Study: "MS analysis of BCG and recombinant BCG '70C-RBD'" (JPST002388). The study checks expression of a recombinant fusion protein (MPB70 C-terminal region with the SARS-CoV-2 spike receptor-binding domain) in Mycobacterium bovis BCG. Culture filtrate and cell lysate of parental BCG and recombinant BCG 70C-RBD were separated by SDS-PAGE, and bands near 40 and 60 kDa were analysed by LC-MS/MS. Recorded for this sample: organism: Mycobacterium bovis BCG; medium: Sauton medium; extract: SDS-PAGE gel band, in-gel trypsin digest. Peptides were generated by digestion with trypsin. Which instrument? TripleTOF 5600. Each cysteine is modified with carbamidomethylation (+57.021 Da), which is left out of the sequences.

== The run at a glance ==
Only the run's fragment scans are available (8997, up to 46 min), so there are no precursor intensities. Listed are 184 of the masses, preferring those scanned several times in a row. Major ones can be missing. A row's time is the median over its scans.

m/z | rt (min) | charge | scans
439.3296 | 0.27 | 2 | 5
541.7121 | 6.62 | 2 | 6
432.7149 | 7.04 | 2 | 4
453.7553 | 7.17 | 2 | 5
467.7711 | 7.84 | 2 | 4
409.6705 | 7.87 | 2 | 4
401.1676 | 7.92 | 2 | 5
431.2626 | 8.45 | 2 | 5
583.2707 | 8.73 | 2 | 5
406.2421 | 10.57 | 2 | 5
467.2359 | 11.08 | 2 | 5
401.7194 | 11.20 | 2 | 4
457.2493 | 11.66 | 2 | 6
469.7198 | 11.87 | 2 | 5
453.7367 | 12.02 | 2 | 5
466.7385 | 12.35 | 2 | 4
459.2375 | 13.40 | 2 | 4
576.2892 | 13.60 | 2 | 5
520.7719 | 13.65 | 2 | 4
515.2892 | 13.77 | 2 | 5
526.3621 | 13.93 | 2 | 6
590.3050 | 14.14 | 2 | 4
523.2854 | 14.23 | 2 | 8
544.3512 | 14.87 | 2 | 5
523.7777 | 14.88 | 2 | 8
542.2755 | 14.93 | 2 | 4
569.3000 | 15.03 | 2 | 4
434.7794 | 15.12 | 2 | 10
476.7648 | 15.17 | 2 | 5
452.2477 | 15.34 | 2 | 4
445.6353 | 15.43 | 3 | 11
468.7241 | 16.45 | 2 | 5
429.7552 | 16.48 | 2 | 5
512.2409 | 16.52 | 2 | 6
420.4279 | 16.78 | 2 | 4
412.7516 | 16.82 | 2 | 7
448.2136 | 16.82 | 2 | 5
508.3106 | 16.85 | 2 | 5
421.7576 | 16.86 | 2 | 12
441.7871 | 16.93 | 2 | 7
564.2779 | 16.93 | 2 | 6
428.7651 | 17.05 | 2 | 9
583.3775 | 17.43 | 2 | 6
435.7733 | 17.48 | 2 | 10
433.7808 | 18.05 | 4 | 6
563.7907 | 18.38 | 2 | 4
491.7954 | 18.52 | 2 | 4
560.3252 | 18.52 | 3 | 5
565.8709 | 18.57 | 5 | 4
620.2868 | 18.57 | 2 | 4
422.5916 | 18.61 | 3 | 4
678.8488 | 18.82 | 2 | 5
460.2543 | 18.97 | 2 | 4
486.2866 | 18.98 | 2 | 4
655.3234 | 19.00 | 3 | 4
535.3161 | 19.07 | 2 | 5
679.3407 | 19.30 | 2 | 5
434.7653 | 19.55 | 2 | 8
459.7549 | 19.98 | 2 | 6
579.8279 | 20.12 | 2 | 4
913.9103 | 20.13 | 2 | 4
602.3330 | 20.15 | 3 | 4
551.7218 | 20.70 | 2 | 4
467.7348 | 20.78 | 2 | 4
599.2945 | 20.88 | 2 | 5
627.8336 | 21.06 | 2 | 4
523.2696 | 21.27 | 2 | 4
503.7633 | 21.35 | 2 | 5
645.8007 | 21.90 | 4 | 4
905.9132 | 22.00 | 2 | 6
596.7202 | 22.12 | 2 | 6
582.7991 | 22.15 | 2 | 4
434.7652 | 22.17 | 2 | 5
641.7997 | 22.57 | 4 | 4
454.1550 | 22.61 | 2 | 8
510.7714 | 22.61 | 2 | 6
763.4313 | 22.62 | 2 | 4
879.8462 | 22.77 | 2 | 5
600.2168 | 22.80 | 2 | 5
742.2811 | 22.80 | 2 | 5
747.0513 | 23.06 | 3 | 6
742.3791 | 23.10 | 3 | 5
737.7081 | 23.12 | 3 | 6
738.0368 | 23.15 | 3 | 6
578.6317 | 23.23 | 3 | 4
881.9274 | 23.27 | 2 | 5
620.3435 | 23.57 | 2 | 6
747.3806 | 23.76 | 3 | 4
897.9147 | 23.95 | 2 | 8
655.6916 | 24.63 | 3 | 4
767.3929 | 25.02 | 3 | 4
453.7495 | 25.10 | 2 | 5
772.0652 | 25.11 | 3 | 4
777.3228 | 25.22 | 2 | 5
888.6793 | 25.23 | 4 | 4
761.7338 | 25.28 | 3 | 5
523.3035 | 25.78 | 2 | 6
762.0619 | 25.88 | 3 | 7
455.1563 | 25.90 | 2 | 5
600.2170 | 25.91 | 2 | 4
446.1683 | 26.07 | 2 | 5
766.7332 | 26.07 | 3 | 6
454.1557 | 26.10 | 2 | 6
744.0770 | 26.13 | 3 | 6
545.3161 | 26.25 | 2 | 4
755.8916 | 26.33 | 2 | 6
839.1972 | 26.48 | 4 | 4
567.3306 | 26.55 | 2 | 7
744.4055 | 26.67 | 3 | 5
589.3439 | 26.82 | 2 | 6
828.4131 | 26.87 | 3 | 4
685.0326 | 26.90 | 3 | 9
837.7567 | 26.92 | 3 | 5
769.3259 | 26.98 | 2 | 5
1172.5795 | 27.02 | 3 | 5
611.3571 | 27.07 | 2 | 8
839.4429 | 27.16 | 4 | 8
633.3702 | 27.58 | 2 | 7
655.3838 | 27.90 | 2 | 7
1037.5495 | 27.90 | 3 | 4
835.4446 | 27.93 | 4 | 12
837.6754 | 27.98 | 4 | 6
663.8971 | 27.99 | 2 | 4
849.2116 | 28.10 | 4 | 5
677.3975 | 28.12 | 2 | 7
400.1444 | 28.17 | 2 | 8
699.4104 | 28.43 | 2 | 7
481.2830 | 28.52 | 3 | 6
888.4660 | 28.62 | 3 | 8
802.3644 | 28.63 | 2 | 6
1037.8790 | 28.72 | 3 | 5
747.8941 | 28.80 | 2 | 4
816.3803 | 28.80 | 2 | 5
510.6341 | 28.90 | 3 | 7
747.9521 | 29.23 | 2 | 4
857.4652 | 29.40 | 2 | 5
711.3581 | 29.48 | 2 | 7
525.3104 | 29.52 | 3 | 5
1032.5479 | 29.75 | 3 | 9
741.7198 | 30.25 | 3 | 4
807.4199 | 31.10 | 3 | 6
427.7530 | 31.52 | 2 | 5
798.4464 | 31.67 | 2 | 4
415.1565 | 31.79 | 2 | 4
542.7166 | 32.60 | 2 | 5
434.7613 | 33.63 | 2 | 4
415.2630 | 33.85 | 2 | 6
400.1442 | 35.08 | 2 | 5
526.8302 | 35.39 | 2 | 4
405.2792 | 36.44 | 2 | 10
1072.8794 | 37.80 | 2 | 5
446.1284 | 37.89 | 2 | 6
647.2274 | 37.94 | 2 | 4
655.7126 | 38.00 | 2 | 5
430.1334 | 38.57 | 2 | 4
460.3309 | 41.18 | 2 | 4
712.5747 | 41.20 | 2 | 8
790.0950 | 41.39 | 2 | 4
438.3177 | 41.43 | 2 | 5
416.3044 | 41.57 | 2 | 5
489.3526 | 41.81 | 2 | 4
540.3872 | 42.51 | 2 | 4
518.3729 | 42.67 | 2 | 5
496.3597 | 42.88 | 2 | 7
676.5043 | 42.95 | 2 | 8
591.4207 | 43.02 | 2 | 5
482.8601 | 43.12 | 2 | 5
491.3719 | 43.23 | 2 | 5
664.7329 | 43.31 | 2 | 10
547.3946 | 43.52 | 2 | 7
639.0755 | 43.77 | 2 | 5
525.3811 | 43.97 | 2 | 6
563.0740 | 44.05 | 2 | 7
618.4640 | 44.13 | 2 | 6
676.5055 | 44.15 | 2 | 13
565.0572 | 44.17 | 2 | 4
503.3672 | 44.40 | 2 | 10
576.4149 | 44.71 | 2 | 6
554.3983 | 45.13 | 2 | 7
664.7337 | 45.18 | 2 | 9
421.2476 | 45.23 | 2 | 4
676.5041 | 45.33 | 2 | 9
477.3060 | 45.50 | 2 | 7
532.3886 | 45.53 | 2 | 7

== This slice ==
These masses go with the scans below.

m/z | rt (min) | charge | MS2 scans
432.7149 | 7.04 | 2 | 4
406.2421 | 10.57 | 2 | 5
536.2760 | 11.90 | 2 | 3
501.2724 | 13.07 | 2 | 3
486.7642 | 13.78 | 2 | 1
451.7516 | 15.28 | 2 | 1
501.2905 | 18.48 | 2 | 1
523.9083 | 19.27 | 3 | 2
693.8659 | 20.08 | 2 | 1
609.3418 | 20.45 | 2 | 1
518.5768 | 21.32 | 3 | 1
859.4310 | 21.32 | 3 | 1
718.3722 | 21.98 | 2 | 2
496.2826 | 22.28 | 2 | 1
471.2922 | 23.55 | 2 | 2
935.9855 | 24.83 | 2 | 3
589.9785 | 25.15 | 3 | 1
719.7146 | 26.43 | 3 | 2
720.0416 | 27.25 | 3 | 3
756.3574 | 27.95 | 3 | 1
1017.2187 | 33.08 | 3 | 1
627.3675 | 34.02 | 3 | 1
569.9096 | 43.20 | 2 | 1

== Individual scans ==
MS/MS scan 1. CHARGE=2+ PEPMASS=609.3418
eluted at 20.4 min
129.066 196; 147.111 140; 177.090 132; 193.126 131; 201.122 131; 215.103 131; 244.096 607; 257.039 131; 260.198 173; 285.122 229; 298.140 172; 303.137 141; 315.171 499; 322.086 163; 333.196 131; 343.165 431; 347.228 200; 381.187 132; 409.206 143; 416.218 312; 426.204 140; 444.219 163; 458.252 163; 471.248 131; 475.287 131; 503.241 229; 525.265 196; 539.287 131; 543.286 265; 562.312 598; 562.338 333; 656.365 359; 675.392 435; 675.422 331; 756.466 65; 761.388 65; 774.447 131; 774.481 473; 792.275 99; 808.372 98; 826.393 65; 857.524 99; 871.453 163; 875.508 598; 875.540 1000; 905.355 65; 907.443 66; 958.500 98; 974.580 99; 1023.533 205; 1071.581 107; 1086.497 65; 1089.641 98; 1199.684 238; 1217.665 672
Sequence: GADVTVLSQSLK
Confidence in the match: 99%
Alternative assignments: none close
Fragment assignments: 129.066 b2, 147.111 y1, 201.122 int(VT), 215.103 int(DV), 244.096 b3, 260.198 y2, 343.165 b4, 347.228 y3, 416.218 int(LSQS), 426.204 b5-H2O, 458.252 y4-NH3, 475.287 y4, 525.265 b6-H2O, 543.286 b6, 562.312 y5, 656.365 b7, 675.392 y6, 756.466 y7-H2O, 774.481 y7, 857.524 y8-H2O, 871.453 b9, 875.508 y8, 958.500 b10, 974.580 y9, 1071.581 b11

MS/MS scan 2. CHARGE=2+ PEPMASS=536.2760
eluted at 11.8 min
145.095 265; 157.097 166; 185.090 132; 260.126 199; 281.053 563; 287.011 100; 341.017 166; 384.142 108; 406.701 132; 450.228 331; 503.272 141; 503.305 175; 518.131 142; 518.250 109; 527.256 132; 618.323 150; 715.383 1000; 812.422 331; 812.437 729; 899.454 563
Sequence: no reliable match

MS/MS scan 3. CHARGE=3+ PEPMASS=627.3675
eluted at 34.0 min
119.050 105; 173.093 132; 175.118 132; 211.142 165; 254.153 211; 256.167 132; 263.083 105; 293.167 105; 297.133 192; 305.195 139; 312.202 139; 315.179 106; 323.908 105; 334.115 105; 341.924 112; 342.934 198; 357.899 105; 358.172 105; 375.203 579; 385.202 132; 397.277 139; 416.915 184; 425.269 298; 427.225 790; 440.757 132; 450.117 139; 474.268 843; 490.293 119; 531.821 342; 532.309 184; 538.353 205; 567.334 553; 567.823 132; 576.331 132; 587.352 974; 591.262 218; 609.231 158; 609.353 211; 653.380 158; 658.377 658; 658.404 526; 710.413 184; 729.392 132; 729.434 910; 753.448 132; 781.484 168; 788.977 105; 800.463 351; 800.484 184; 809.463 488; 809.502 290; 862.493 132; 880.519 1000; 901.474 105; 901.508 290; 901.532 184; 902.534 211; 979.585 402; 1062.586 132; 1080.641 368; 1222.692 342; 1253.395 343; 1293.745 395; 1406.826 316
Sequence: TPLLLDGVAVTAAALVAER
Confidence in the match: 98%
Alternative assignments: none close
Fragment assignments: 173.093 int(TA), 175.118 y1, 211.142 int(PL), 256.167 int(AAL), 358.172 y3-NH3, 375.203 y3, 425.269 b4, 474.268 y4, 538.353 b5, 587.352 y5, 653.380 b6, 658.377 y6, 710.413 b7, 729.434 y7, 781.484 a8, 800.463 y8, 809.463 b8, 862.493 b9-H2O, 880.519 b9, 901.508 y9, 979.585 b10, 1080.641 b11, 1222.692 b13, 1293.745 b14, 1406.826 b15

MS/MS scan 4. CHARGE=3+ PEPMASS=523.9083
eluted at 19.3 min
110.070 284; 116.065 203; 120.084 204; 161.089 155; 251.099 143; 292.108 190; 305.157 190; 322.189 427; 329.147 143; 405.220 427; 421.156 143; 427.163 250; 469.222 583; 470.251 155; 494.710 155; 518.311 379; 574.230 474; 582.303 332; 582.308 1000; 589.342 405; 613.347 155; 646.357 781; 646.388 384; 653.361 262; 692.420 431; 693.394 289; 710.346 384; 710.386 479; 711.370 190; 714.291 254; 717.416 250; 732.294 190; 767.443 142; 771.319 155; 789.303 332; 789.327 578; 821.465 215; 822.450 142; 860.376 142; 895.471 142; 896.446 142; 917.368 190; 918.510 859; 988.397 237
Sequence: HSDSFTGGAGAIM(+15.99)FR
Confidence in the match: 99%
Alternative assignments: none close
Fragment assignments: 110.070 imm(H), 305.157 y2-NH3, 322.189 y2, 427.163 b4, 469.222 y3, 494.710 b11^2, 518.311 y4-CH4SO, 574.230 b5, 582.308 y4, 589.342 y5-CH4SO, 714.291 b7-H2O, 732.294 b7, 771.319 b8-H2O, 789.327 b8, 917.368 b10, 988.397 b11

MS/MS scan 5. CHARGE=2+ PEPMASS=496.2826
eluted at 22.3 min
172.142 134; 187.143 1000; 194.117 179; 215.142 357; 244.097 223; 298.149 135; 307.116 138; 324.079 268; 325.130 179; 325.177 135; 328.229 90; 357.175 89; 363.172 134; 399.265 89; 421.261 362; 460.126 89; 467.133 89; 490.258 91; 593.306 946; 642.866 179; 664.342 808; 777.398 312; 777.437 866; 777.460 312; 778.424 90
Sequence: TLLAGDFVR
Confidence in the match: 98%
Alternative assignments: none close
Fragment assignments: 215.142 b2, 244.097 int(AGD), 328.229 b3, 399.265 b4, 421.261 y3, 593.306 y5, 777.437 y7

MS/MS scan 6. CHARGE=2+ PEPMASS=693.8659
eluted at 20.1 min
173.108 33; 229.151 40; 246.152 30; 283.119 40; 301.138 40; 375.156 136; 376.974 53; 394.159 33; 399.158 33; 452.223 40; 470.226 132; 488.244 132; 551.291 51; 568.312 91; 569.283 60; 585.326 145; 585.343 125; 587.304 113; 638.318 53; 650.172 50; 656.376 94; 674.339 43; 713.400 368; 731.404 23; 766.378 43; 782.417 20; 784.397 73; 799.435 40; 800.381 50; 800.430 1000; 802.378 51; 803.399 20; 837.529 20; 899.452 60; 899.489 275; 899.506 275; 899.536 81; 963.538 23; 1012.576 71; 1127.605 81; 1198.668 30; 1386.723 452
Sequence: STADLVSGAPELAR
Confidence in the match: 99%
Alternative assignments: none close
Fragment assignments: 246.152 y2, 375.156 b4, 470.226 b5-H2O, 488.244 b5, 568.312 y5-NH3, 569.283 b6-H2O, 585.343 y5, 587.304 b6, 656.376 y6, 674.339 b7, 713.400 y7, 782.417 y8-H2O, 784.397 b9-H2O, 800.430 y8, 899.452 b10, 899.489 y9, 1012.576 y10, 1127.605 y11, 1198.668 y12, 1386.723 p

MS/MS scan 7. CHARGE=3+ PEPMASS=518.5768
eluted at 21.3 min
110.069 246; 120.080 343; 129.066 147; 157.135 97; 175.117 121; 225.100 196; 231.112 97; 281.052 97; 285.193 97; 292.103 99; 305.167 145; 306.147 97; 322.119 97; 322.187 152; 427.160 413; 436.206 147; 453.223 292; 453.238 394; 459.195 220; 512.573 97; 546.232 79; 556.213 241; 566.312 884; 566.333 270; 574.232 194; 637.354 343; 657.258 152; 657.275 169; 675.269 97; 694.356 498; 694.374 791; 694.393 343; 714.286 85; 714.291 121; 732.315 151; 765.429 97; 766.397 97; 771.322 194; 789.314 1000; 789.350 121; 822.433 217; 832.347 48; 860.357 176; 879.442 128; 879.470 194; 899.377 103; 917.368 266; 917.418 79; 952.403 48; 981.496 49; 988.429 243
Relative to scan 4, the neutral mass is about 15.99 Da lighter. Recurring here: that scan's b4, b5, b8, b10 and y2. Moved by the same mass: that scan's y3 to 453.223, y4 to 566.312.
Sequence: HSDSFTGGAGAIMFR
Confidence in the match: 99%
Alternative assignments: none close
Fragment assignments: 110.069 imm(H), 120.080 imm(F), 129.066 int(GA), 175.117 y1, 225.100 b2, 305.167 y2-NH3, 306.147 int(FTG), 322.119 b3-H2O, 322.187 y2, 427.160 b4, 436.206 y3-NH3, 453.223 y3, 459.195 b10^2, 512.573 p-H2O^3, 546.232 a5, 556.213 b5-H2O, 566.312 y4, 574.232 b5, 637.354 y5, 657.258 b6-H2O, 675.269 b6, 694.374 y6, 714.286 b7-H2O, 789.314 b8, 822.433 y8, 860.357 b9, 879.442 y9, 899.377 b10-H2O, 917.368 b10, 988.429 b11

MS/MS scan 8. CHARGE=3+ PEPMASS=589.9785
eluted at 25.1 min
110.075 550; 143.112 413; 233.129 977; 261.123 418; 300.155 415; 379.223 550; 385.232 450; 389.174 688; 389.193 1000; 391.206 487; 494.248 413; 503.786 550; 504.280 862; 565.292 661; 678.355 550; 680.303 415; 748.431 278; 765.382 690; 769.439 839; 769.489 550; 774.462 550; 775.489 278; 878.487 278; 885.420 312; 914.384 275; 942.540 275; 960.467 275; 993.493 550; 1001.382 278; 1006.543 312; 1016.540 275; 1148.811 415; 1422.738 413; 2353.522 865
Sequence: no peptide assigned

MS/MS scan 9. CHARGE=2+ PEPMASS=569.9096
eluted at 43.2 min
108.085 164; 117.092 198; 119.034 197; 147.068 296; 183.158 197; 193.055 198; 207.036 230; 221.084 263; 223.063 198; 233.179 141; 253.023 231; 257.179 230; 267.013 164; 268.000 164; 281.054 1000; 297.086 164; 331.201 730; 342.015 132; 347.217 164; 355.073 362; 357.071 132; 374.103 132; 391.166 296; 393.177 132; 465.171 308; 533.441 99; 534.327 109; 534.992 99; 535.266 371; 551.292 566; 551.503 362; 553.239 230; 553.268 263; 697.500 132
Sequence: none found

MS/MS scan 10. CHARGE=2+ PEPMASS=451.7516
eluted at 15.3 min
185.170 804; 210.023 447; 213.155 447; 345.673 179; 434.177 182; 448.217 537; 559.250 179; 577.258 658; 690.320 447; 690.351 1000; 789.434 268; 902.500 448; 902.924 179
Sequence: LVIETGDR
Confidence in the match: 90%
Alternative assignments: none close
Fragment assignments: 345.673 y6^2, 448.217 y4, 559.250 y5-H2O, 577.258 y5, 690.351 y6, 902.500 p

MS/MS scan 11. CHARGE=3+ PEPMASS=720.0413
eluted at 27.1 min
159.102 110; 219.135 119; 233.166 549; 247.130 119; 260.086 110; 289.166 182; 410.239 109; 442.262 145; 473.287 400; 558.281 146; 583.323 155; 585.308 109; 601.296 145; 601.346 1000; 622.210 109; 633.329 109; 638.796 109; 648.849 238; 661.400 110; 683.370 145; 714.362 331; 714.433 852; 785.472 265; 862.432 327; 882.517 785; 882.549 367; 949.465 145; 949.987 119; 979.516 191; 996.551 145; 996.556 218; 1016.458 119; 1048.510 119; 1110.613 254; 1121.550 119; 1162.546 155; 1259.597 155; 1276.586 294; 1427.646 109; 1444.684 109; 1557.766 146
Sequence: IFN(+0.98)GSITQWNNPAIQALNR
Confidence in the match: 90%
Alternative assignments: none close
Fragment assignments: 233.166 a2, 260.086 int(N(+0.98)GS), 289.166 y2, 410.239 int(PAIQ), 473.287 y4, 601.346 y5, 633.329 b6, 648.849 y11^2, 714.362 p-NH3^3, 714.433 y6, 785.472 y7, 862.432 b8, 882.517 y8, 949.465 y17^2, 979.516 y9-NH3, 996.556 y9, 1048.510 b9, 1110.613 y10, 1162.546 b10, 1276.586 b11, 1427.646 b13-NH3, 1444.684 b13, 1557.766 b14

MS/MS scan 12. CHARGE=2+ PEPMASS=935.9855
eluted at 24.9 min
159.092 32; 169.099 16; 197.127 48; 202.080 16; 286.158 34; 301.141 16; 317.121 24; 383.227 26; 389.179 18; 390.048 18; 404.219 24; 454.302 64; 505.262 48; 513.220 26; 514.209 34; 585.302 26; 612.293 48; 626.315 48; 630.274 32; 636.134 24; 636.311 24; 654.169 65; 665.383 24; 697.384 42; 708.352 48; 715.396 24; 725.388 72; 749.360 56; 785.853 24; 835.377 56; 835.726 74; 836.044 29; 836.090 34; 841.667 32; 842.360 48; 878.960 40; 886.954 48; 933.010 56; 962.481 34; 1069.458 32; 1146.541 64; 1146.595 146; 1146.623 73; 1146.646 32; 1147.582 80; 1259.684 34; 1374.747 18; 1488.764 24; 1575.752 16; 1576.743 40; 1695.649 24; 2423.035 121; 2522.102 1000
Sequence: VPVSNDIPSWGTLTAGEK
Confidence in the match: 90%
Alternative assignments: none close
Fragment assignments: 159.092 imm(W), 197.127 b2, 383.227 b4, 404.219 y4, 505.262 y5, 612.293 b6, 697.384 a7, 708.352 b7-NH3, 725.388 b7, 962.481 y9, 1146.595 y11, 1259.684 y12, 1575.752 y15

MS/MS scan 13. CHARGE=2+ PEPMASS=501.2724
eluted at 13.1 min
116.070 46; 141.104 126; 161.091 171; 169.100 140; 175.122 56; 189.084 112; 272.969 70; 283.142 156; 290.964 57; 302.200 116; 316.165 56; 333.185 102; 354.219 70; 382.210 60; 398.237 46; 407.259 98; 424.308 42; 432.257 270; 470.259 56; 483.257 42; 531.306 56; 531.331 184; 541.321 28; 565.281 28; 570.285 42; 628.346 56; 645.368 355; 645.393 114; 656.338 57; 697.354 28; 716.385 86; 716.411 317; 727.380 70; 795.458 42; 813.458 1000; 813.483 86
Sequence: TSPANVVGTR
Confidence in the match: 99%
Alternative assignments: none close
Fragment assignments: 161.091 a2, 175.122 y1, 189.084 b2, 283.142 int(PAN), 316.165 y3-NH3, 333.185 y3, 382.210 int(PANV), 432.257 y4, 531.331 y5, 570.285 b6, 628.346 y6-NH3, 645.368 y6, 716.411 y7, 795.458 y8-H2O, 813.458 y8

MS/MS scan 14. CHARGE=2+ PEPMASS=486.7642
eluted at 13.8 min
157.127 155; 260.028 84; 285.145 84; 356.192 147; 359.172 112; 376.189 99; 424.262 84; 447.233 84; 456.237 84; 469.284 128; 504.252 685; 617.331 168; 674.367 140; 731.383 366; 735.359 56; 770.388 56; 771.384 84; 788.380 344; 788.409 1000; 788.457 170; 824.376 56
Sequence: ALGGGLGANSR
Confidence in the match: 99%
Alternative assignments: none close
Fragment assignments: 356.192 b5, 359.172 y3-NH3, 376.189 y3, 447.233 y4, 469.284 b6, 504.252 y5, 617.331 y6, 674.367 y7, 731.383 y8, 770.388 y9-H2O, 771.384 y9-NH3, 788.409 y9

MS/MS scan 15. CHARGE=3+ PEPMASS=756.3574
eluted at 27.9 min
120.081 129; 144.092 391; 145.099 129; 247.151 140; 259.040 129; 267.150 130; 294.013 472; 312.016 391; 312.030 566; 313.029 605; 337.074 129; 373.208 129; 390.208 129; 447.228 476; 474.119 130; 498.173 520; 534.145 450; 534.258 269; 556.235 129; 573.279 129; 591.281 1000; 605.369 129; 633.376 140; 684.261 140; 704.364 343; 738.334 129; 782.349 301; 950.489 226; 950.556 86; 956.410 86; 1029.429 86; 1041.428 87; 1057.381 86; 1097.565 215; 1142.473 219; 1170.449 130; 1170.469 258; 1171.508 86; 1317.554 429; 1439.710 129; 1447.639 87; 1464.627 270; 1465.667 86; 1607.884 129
Sequence: YIEEM(+15.99)GGM(+15.99)NIFFVLGSGGSAR
Confidence in the match: 90%
Alternative assignments: none close
Fragment assignments: 120.081 imm(F), 390.208 y4, 447.228 y5, 534.258 y6, 573.279 y7-H2O, 591.281 y7, 704.364 y8, 950.489 y10, 1057.381 b9, 1097.565 y11, 1142.473 a10, 1170.469 b10, 1317.554 b11, 1464.627 b12

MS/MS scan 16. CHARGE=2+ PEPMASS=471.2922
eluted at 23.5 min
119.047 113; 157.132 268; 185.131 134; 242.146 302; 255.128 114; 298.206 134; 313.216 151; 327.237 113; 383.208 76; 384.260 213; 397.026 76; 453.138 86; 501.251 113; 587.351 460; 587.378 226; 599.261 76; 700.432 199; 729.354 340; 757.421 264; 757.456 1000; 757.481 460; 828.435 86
Sequence: ALGLGLEIR
Confidence in the match: 40%
Alternative assignments: LAGVVVIDR [15%]
More than one sequence is compatible with the scan.
Fragment assignments, assuming the first: 157.132 a2, 185.131 b2, 242.146 b3, 587.351 y5, 700.432 y6, 757.456 y7

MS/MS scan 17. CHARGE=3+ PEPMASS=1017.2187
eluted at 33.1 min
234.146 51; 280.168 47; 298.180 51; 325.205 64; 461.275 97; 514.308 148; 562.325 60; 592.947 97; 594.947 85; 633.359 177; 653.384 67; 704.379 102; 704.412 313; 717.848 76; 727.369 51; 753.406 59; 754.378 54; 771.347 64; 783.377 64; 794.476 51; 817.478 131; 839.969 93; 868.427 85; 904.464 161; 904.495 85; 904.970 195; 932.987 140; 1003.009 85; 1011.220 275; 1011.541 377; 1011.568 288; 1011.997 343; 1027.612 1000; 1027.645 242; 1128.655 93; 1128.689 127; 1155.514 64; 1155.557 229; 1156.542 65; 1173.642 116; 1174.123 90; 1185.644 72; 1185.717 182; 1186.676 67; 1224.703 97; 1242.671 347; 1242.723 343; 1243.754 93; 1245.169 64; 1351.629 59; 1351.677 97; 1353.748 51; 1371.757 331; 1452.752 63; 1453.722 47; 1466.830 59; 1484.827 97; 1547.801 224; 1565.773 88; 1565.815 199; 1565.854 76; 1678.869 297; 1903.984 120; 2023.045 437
Sequence: DRLPVGDDWTPVTLLEGGTPLIAATNLSK
Confidence in the match: 99%
Alternative assignments: none close
Fragment assignments: 234.146 y2, 280.168 int(TPV-H2O), 298.180 int(TPV), 461.275 y4, 514.308 y10^2, 562.325 y5, 633.359 y6, 717.848 b13-H2O^2, 753.406 b7, 817.478 y8, 868.427 b8, 904.464 b16^2, 904.970 b16^2 13C, 932.987 b17^2, 1003.009 b19-H2O^2, 1011.220 p-H2O^3, 1011.541 p-NH3^3, 1011.997 b19^2, 1027.612 y10, 1128.655 y11, 1155.557 b10, 1173.642 b22^2, 1224.703 y13-H2O, 1242.723 y13, 1351.677 b12, 1353.748 y14-H2O, 1371.757 y14, 1466.830 y15-H2O, 1484.827 y15, 1547.801 b14-H2O, 1565.815 b14, 1678.869 b15, 1903.984 b18-H2O, 2023.045 b19

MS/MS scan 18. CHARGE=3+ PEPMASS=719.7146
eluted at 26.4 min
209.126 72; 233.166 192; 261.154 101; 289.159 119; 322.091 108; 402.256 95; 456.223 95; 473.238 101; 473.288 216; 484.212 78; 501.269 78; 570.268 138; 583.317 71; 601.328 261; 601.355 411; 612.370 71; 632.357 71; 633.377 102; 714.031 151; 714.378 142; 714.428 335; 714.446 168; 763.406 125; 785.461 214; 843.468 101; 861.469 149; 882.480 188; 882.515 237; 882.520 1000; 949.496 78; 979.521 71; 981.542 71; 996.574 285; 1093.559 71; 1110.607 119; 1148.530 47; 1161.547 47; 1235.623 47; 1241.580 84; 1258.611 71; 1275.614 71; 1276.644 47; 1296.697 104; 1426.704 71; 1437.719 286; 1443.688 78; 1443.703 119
Compared with scan 11, this peptide measures about 0.98 Da lighter. Recurring here: that scan's y2, y4, y6, y7, y8, y9 and y10. Shifted by that mass: that scan's b10 to 1161.547, b11 to 1275.614, b13 to 1443.703.
Sequence: IFNGSITQWNNPAIQALNR
Confidence in the match: 99%
Alternative assignments: none close
Fragment assignments: 233.166 a2, 289.159 y2, 473.288 y4, 714.031 p-NH3^3, 714.428 y6, 763.406 y13^2, 785.461 y7, 882.515 y8, 979.521 y9-NH3, 996.574 y9, 1093.559 y10-NH3, 1110.607 y10, 1161.547 b10, 1275.614 b11, 1296.697 y11, 1443.703 b13

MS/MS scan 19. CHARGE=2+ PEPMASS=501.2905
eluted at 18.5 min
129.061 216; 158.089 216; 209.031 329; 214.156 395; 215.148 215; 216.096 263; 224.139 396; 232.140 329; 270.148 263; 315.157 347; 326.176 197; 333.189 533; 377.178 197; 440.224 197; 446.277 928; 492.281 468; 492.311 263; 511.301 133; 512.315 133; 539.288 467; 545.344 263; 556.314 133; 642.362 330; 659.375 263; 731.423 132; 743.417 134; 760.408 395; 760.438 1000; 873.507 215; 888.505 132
Sequence: QITNVLTGR
Confidence in the match: 99%
Alternative assignments: none close
Fragment assignments: 214.156 a2, 224.139 b2-H2O, 232.140 y2, 326.176 b3-NH3, 333.189 y3, 440.224 b4-NH3, 446.277 y4, 492.281 p-H2O^2, 539.288 b5-NH3, 545.344 y5, 556.314 b5, 642.362 y6-NH3, 659.375 y6, 743.417 y7-NH3, 760.438 y7, 873.507 y8

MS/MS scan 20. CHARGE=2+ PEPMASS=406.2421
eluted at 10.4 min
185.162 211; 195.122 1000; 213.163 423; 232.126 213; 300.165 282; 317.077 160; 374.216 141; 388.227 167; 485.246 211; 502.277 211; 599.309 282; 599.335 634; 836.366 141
Sequence: VLPQQAR
Confidence in the match: 98%
Alternative assignments: none close
Fragment assignments: 185.162 a2, 213.163 b2, 300.165 y5^2, 374.216 y3, 485.246 y4-NH3, 502.277 y4, 599.335 y5

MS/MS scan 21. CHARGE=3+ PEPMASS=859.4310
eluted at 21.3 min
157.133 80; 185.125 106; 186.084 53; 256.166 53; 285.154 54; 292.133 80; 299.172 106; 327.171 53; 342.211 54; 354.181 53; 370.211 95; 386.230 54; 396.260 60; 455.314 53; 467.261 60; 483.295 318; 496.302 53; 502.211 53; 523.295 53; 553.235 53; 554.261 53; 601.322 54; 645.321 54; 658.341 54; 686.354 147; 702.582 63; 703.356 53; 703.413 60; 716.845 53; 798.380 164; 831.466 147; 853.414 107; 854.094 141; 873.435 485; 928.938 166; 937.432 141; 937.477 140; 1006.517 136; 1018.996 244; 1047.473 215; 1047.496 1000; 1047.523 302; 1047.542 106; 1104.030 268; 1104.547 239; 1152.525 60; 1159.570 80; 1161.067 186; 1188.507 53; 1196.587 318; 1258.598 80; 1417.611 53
Sequence: ALANLGYQPAFDRDTCQVNPAVR
Confidence in the match: 90%
Alternative assignments: none close
Fragment assignments: 157.133 a2, 185.125 b2, 256.166 b3, 292.133 int(YQ), 299.172 int(LAN), 370.211 b4, 483.295 b5, 502.211 int(CQVN), 523.295 b6-NH3, 658.341 y11^2, 686.354 b7-NH3, 853.414 p-H2O^3, 873.435 y15^2, 928.938 y16-NH3^2, 937.477 y16^2, 1018.996 y17^2, 1047.496 y18^2, 1104.030 y19^2, 1152.525 y20-NH3^2, 1159.570 y10, 1161.067 y20^2, 1196.587 y21^2

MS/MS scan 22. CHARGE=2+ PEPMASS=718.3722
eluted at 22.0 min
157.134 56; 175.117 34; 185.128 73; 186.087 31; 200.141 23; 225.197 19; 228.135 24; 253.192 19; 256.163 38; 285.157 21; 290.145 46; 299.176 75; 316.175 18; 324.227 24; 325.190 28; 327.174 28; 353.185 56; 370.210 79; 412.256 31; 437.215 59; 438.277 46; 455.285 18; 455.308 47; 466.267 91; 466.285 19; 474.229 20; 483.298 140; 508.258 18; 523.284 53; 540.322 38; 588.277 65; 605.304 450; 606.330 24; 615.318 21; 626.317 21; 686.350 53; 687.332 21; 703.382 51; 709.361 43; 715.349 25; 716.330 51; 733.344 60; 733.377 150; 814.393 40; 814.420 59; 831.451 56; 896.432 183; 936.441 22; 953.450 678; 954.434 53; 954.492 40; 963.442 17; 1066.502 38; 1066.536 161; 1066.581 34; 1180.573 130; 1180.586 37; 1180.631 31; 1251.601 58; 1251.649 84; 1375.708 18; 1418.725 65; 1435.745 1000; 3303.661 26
Relative to scan 21, the neutral mass is about 1140.54 Da lighter. Recurring here: scan 21's b2, b3, b4 and b5. Moved by the same mass, divided by the ion's charge: that scan's y21^2 to 626.317 (y11^2 here).
Sequence: ALANLGYQPAFDR
Confidence in the match: 99%
Alternative assignments: none close
Fragment assignments: 157.134 a2, 175.117 y1, 185.128 b2, 186.087 int(AN), 200.141 int(NL-CO), 228.135 int(NL), 256.163 b3, 285.157 int(NLG), 290.145 y2, 353.185 b4-NH3, 370.210 b4, 412.256 int(LANL), 437.215 y3, 466.267 b5-NH3, 483.298 b5, 508.258 y4, 523.284 b6-NH3, 540.322 b6, 588.277 y5-NH3, 605.304 y5, 626.317 y11^2, 686.350 b7-NH3, 703.382 b7, 709.361 p-H2O^2, 715.349 y6-H2O, 716.330 y6-NH3, 733.377 y6, 814.420 b8-NH3, 831.451 b8, 896.432 y7, 953.450 y8, 1066.536 y9, 1180.573 y10, 1251.601 y11, 1435.745 p

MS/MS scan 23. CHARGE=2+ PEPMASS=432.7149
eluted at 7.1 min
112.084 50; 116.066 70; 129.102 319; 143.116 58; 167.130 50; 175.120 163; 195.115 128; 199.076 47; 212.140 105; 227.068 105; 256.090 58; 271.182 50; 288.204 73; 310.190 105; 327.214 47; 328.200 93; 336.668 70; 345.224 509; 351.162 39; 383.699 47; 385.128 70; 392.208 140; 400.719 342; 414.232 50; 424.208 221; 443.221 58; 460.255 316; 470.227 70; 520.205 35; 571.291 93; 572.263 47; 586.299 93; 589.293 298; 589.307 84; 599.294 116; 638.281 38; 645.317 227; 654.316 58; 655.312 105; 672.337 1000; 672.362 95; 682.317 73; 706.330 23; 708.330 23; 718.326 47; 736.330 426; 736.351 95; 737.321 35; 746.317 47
Sequence: KM(+15.99)EDGLR
Confidence in the match: 99%
Alternative assignments: none close
Fragment assignments: 175.120 y1, 212.140 b2-CH4SO, 288.204 y2, 327.214 y3-H2O, 328.200 y3-NH3, 345.224 y3, 400.719 p-CH4SO^2, 424.208 p-NH3^2, 443.221 y4-NH3, 460.255 y4, 520.205 b4, 571.291 y5-H2O, 572.263 y5-NH3, 589.293 y5, 718.326 y6-H2O, 736.330 y6

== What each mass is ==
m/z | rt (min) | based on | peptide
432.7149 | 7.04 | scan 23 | KM(+15.99)EDGLR
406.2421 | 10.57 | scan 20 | VLPQQAR
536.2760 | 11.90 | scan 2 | no label
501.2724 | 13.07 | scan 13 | TSPANVVGTR
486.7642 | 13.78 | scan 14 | ALGGGLGANSR
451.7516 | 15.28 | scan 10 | LVIETGDR
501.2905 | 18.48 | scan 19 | QITNVLTGR
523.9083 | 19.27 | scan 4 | HSDSFTGGAGAIM(+15.99)FR
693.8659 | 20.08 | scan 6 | STADLVSGAPELAR
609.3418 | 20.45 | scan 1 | GADVTVLSQSLK
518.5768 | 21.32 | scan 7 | HSDSFTGGAGAIMFR
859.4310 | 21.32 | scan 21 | ALANLGYQPAFDRDTCQVNPAVR
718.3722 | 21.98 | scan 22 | ALANLGYQPAFDR
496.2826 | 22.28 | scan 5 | TLLAGDFVR
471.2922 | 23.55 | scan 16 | ALGLGLEIR (only a guess)
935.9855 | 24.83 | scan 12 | VPVSNDIPSWGTLTAGEK
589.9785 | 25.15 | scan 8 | no label
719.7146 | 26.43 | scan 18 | IFNGSITQWNNPAIQALNR
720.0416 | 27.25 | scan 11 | IFN(+0.98)GSITQWNNPAIQALNR
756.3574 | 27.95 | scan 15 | YIEEM(+15.99)GGM(+15.99)NIFFVLGSGGSAR
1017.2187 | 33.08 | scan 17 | DRLPVGDDWTPVTLLEGGTPLIAATNLSK
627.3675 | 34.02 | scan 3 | TPLLLDGVAVTAAALVAER
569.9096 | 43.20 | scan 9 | no label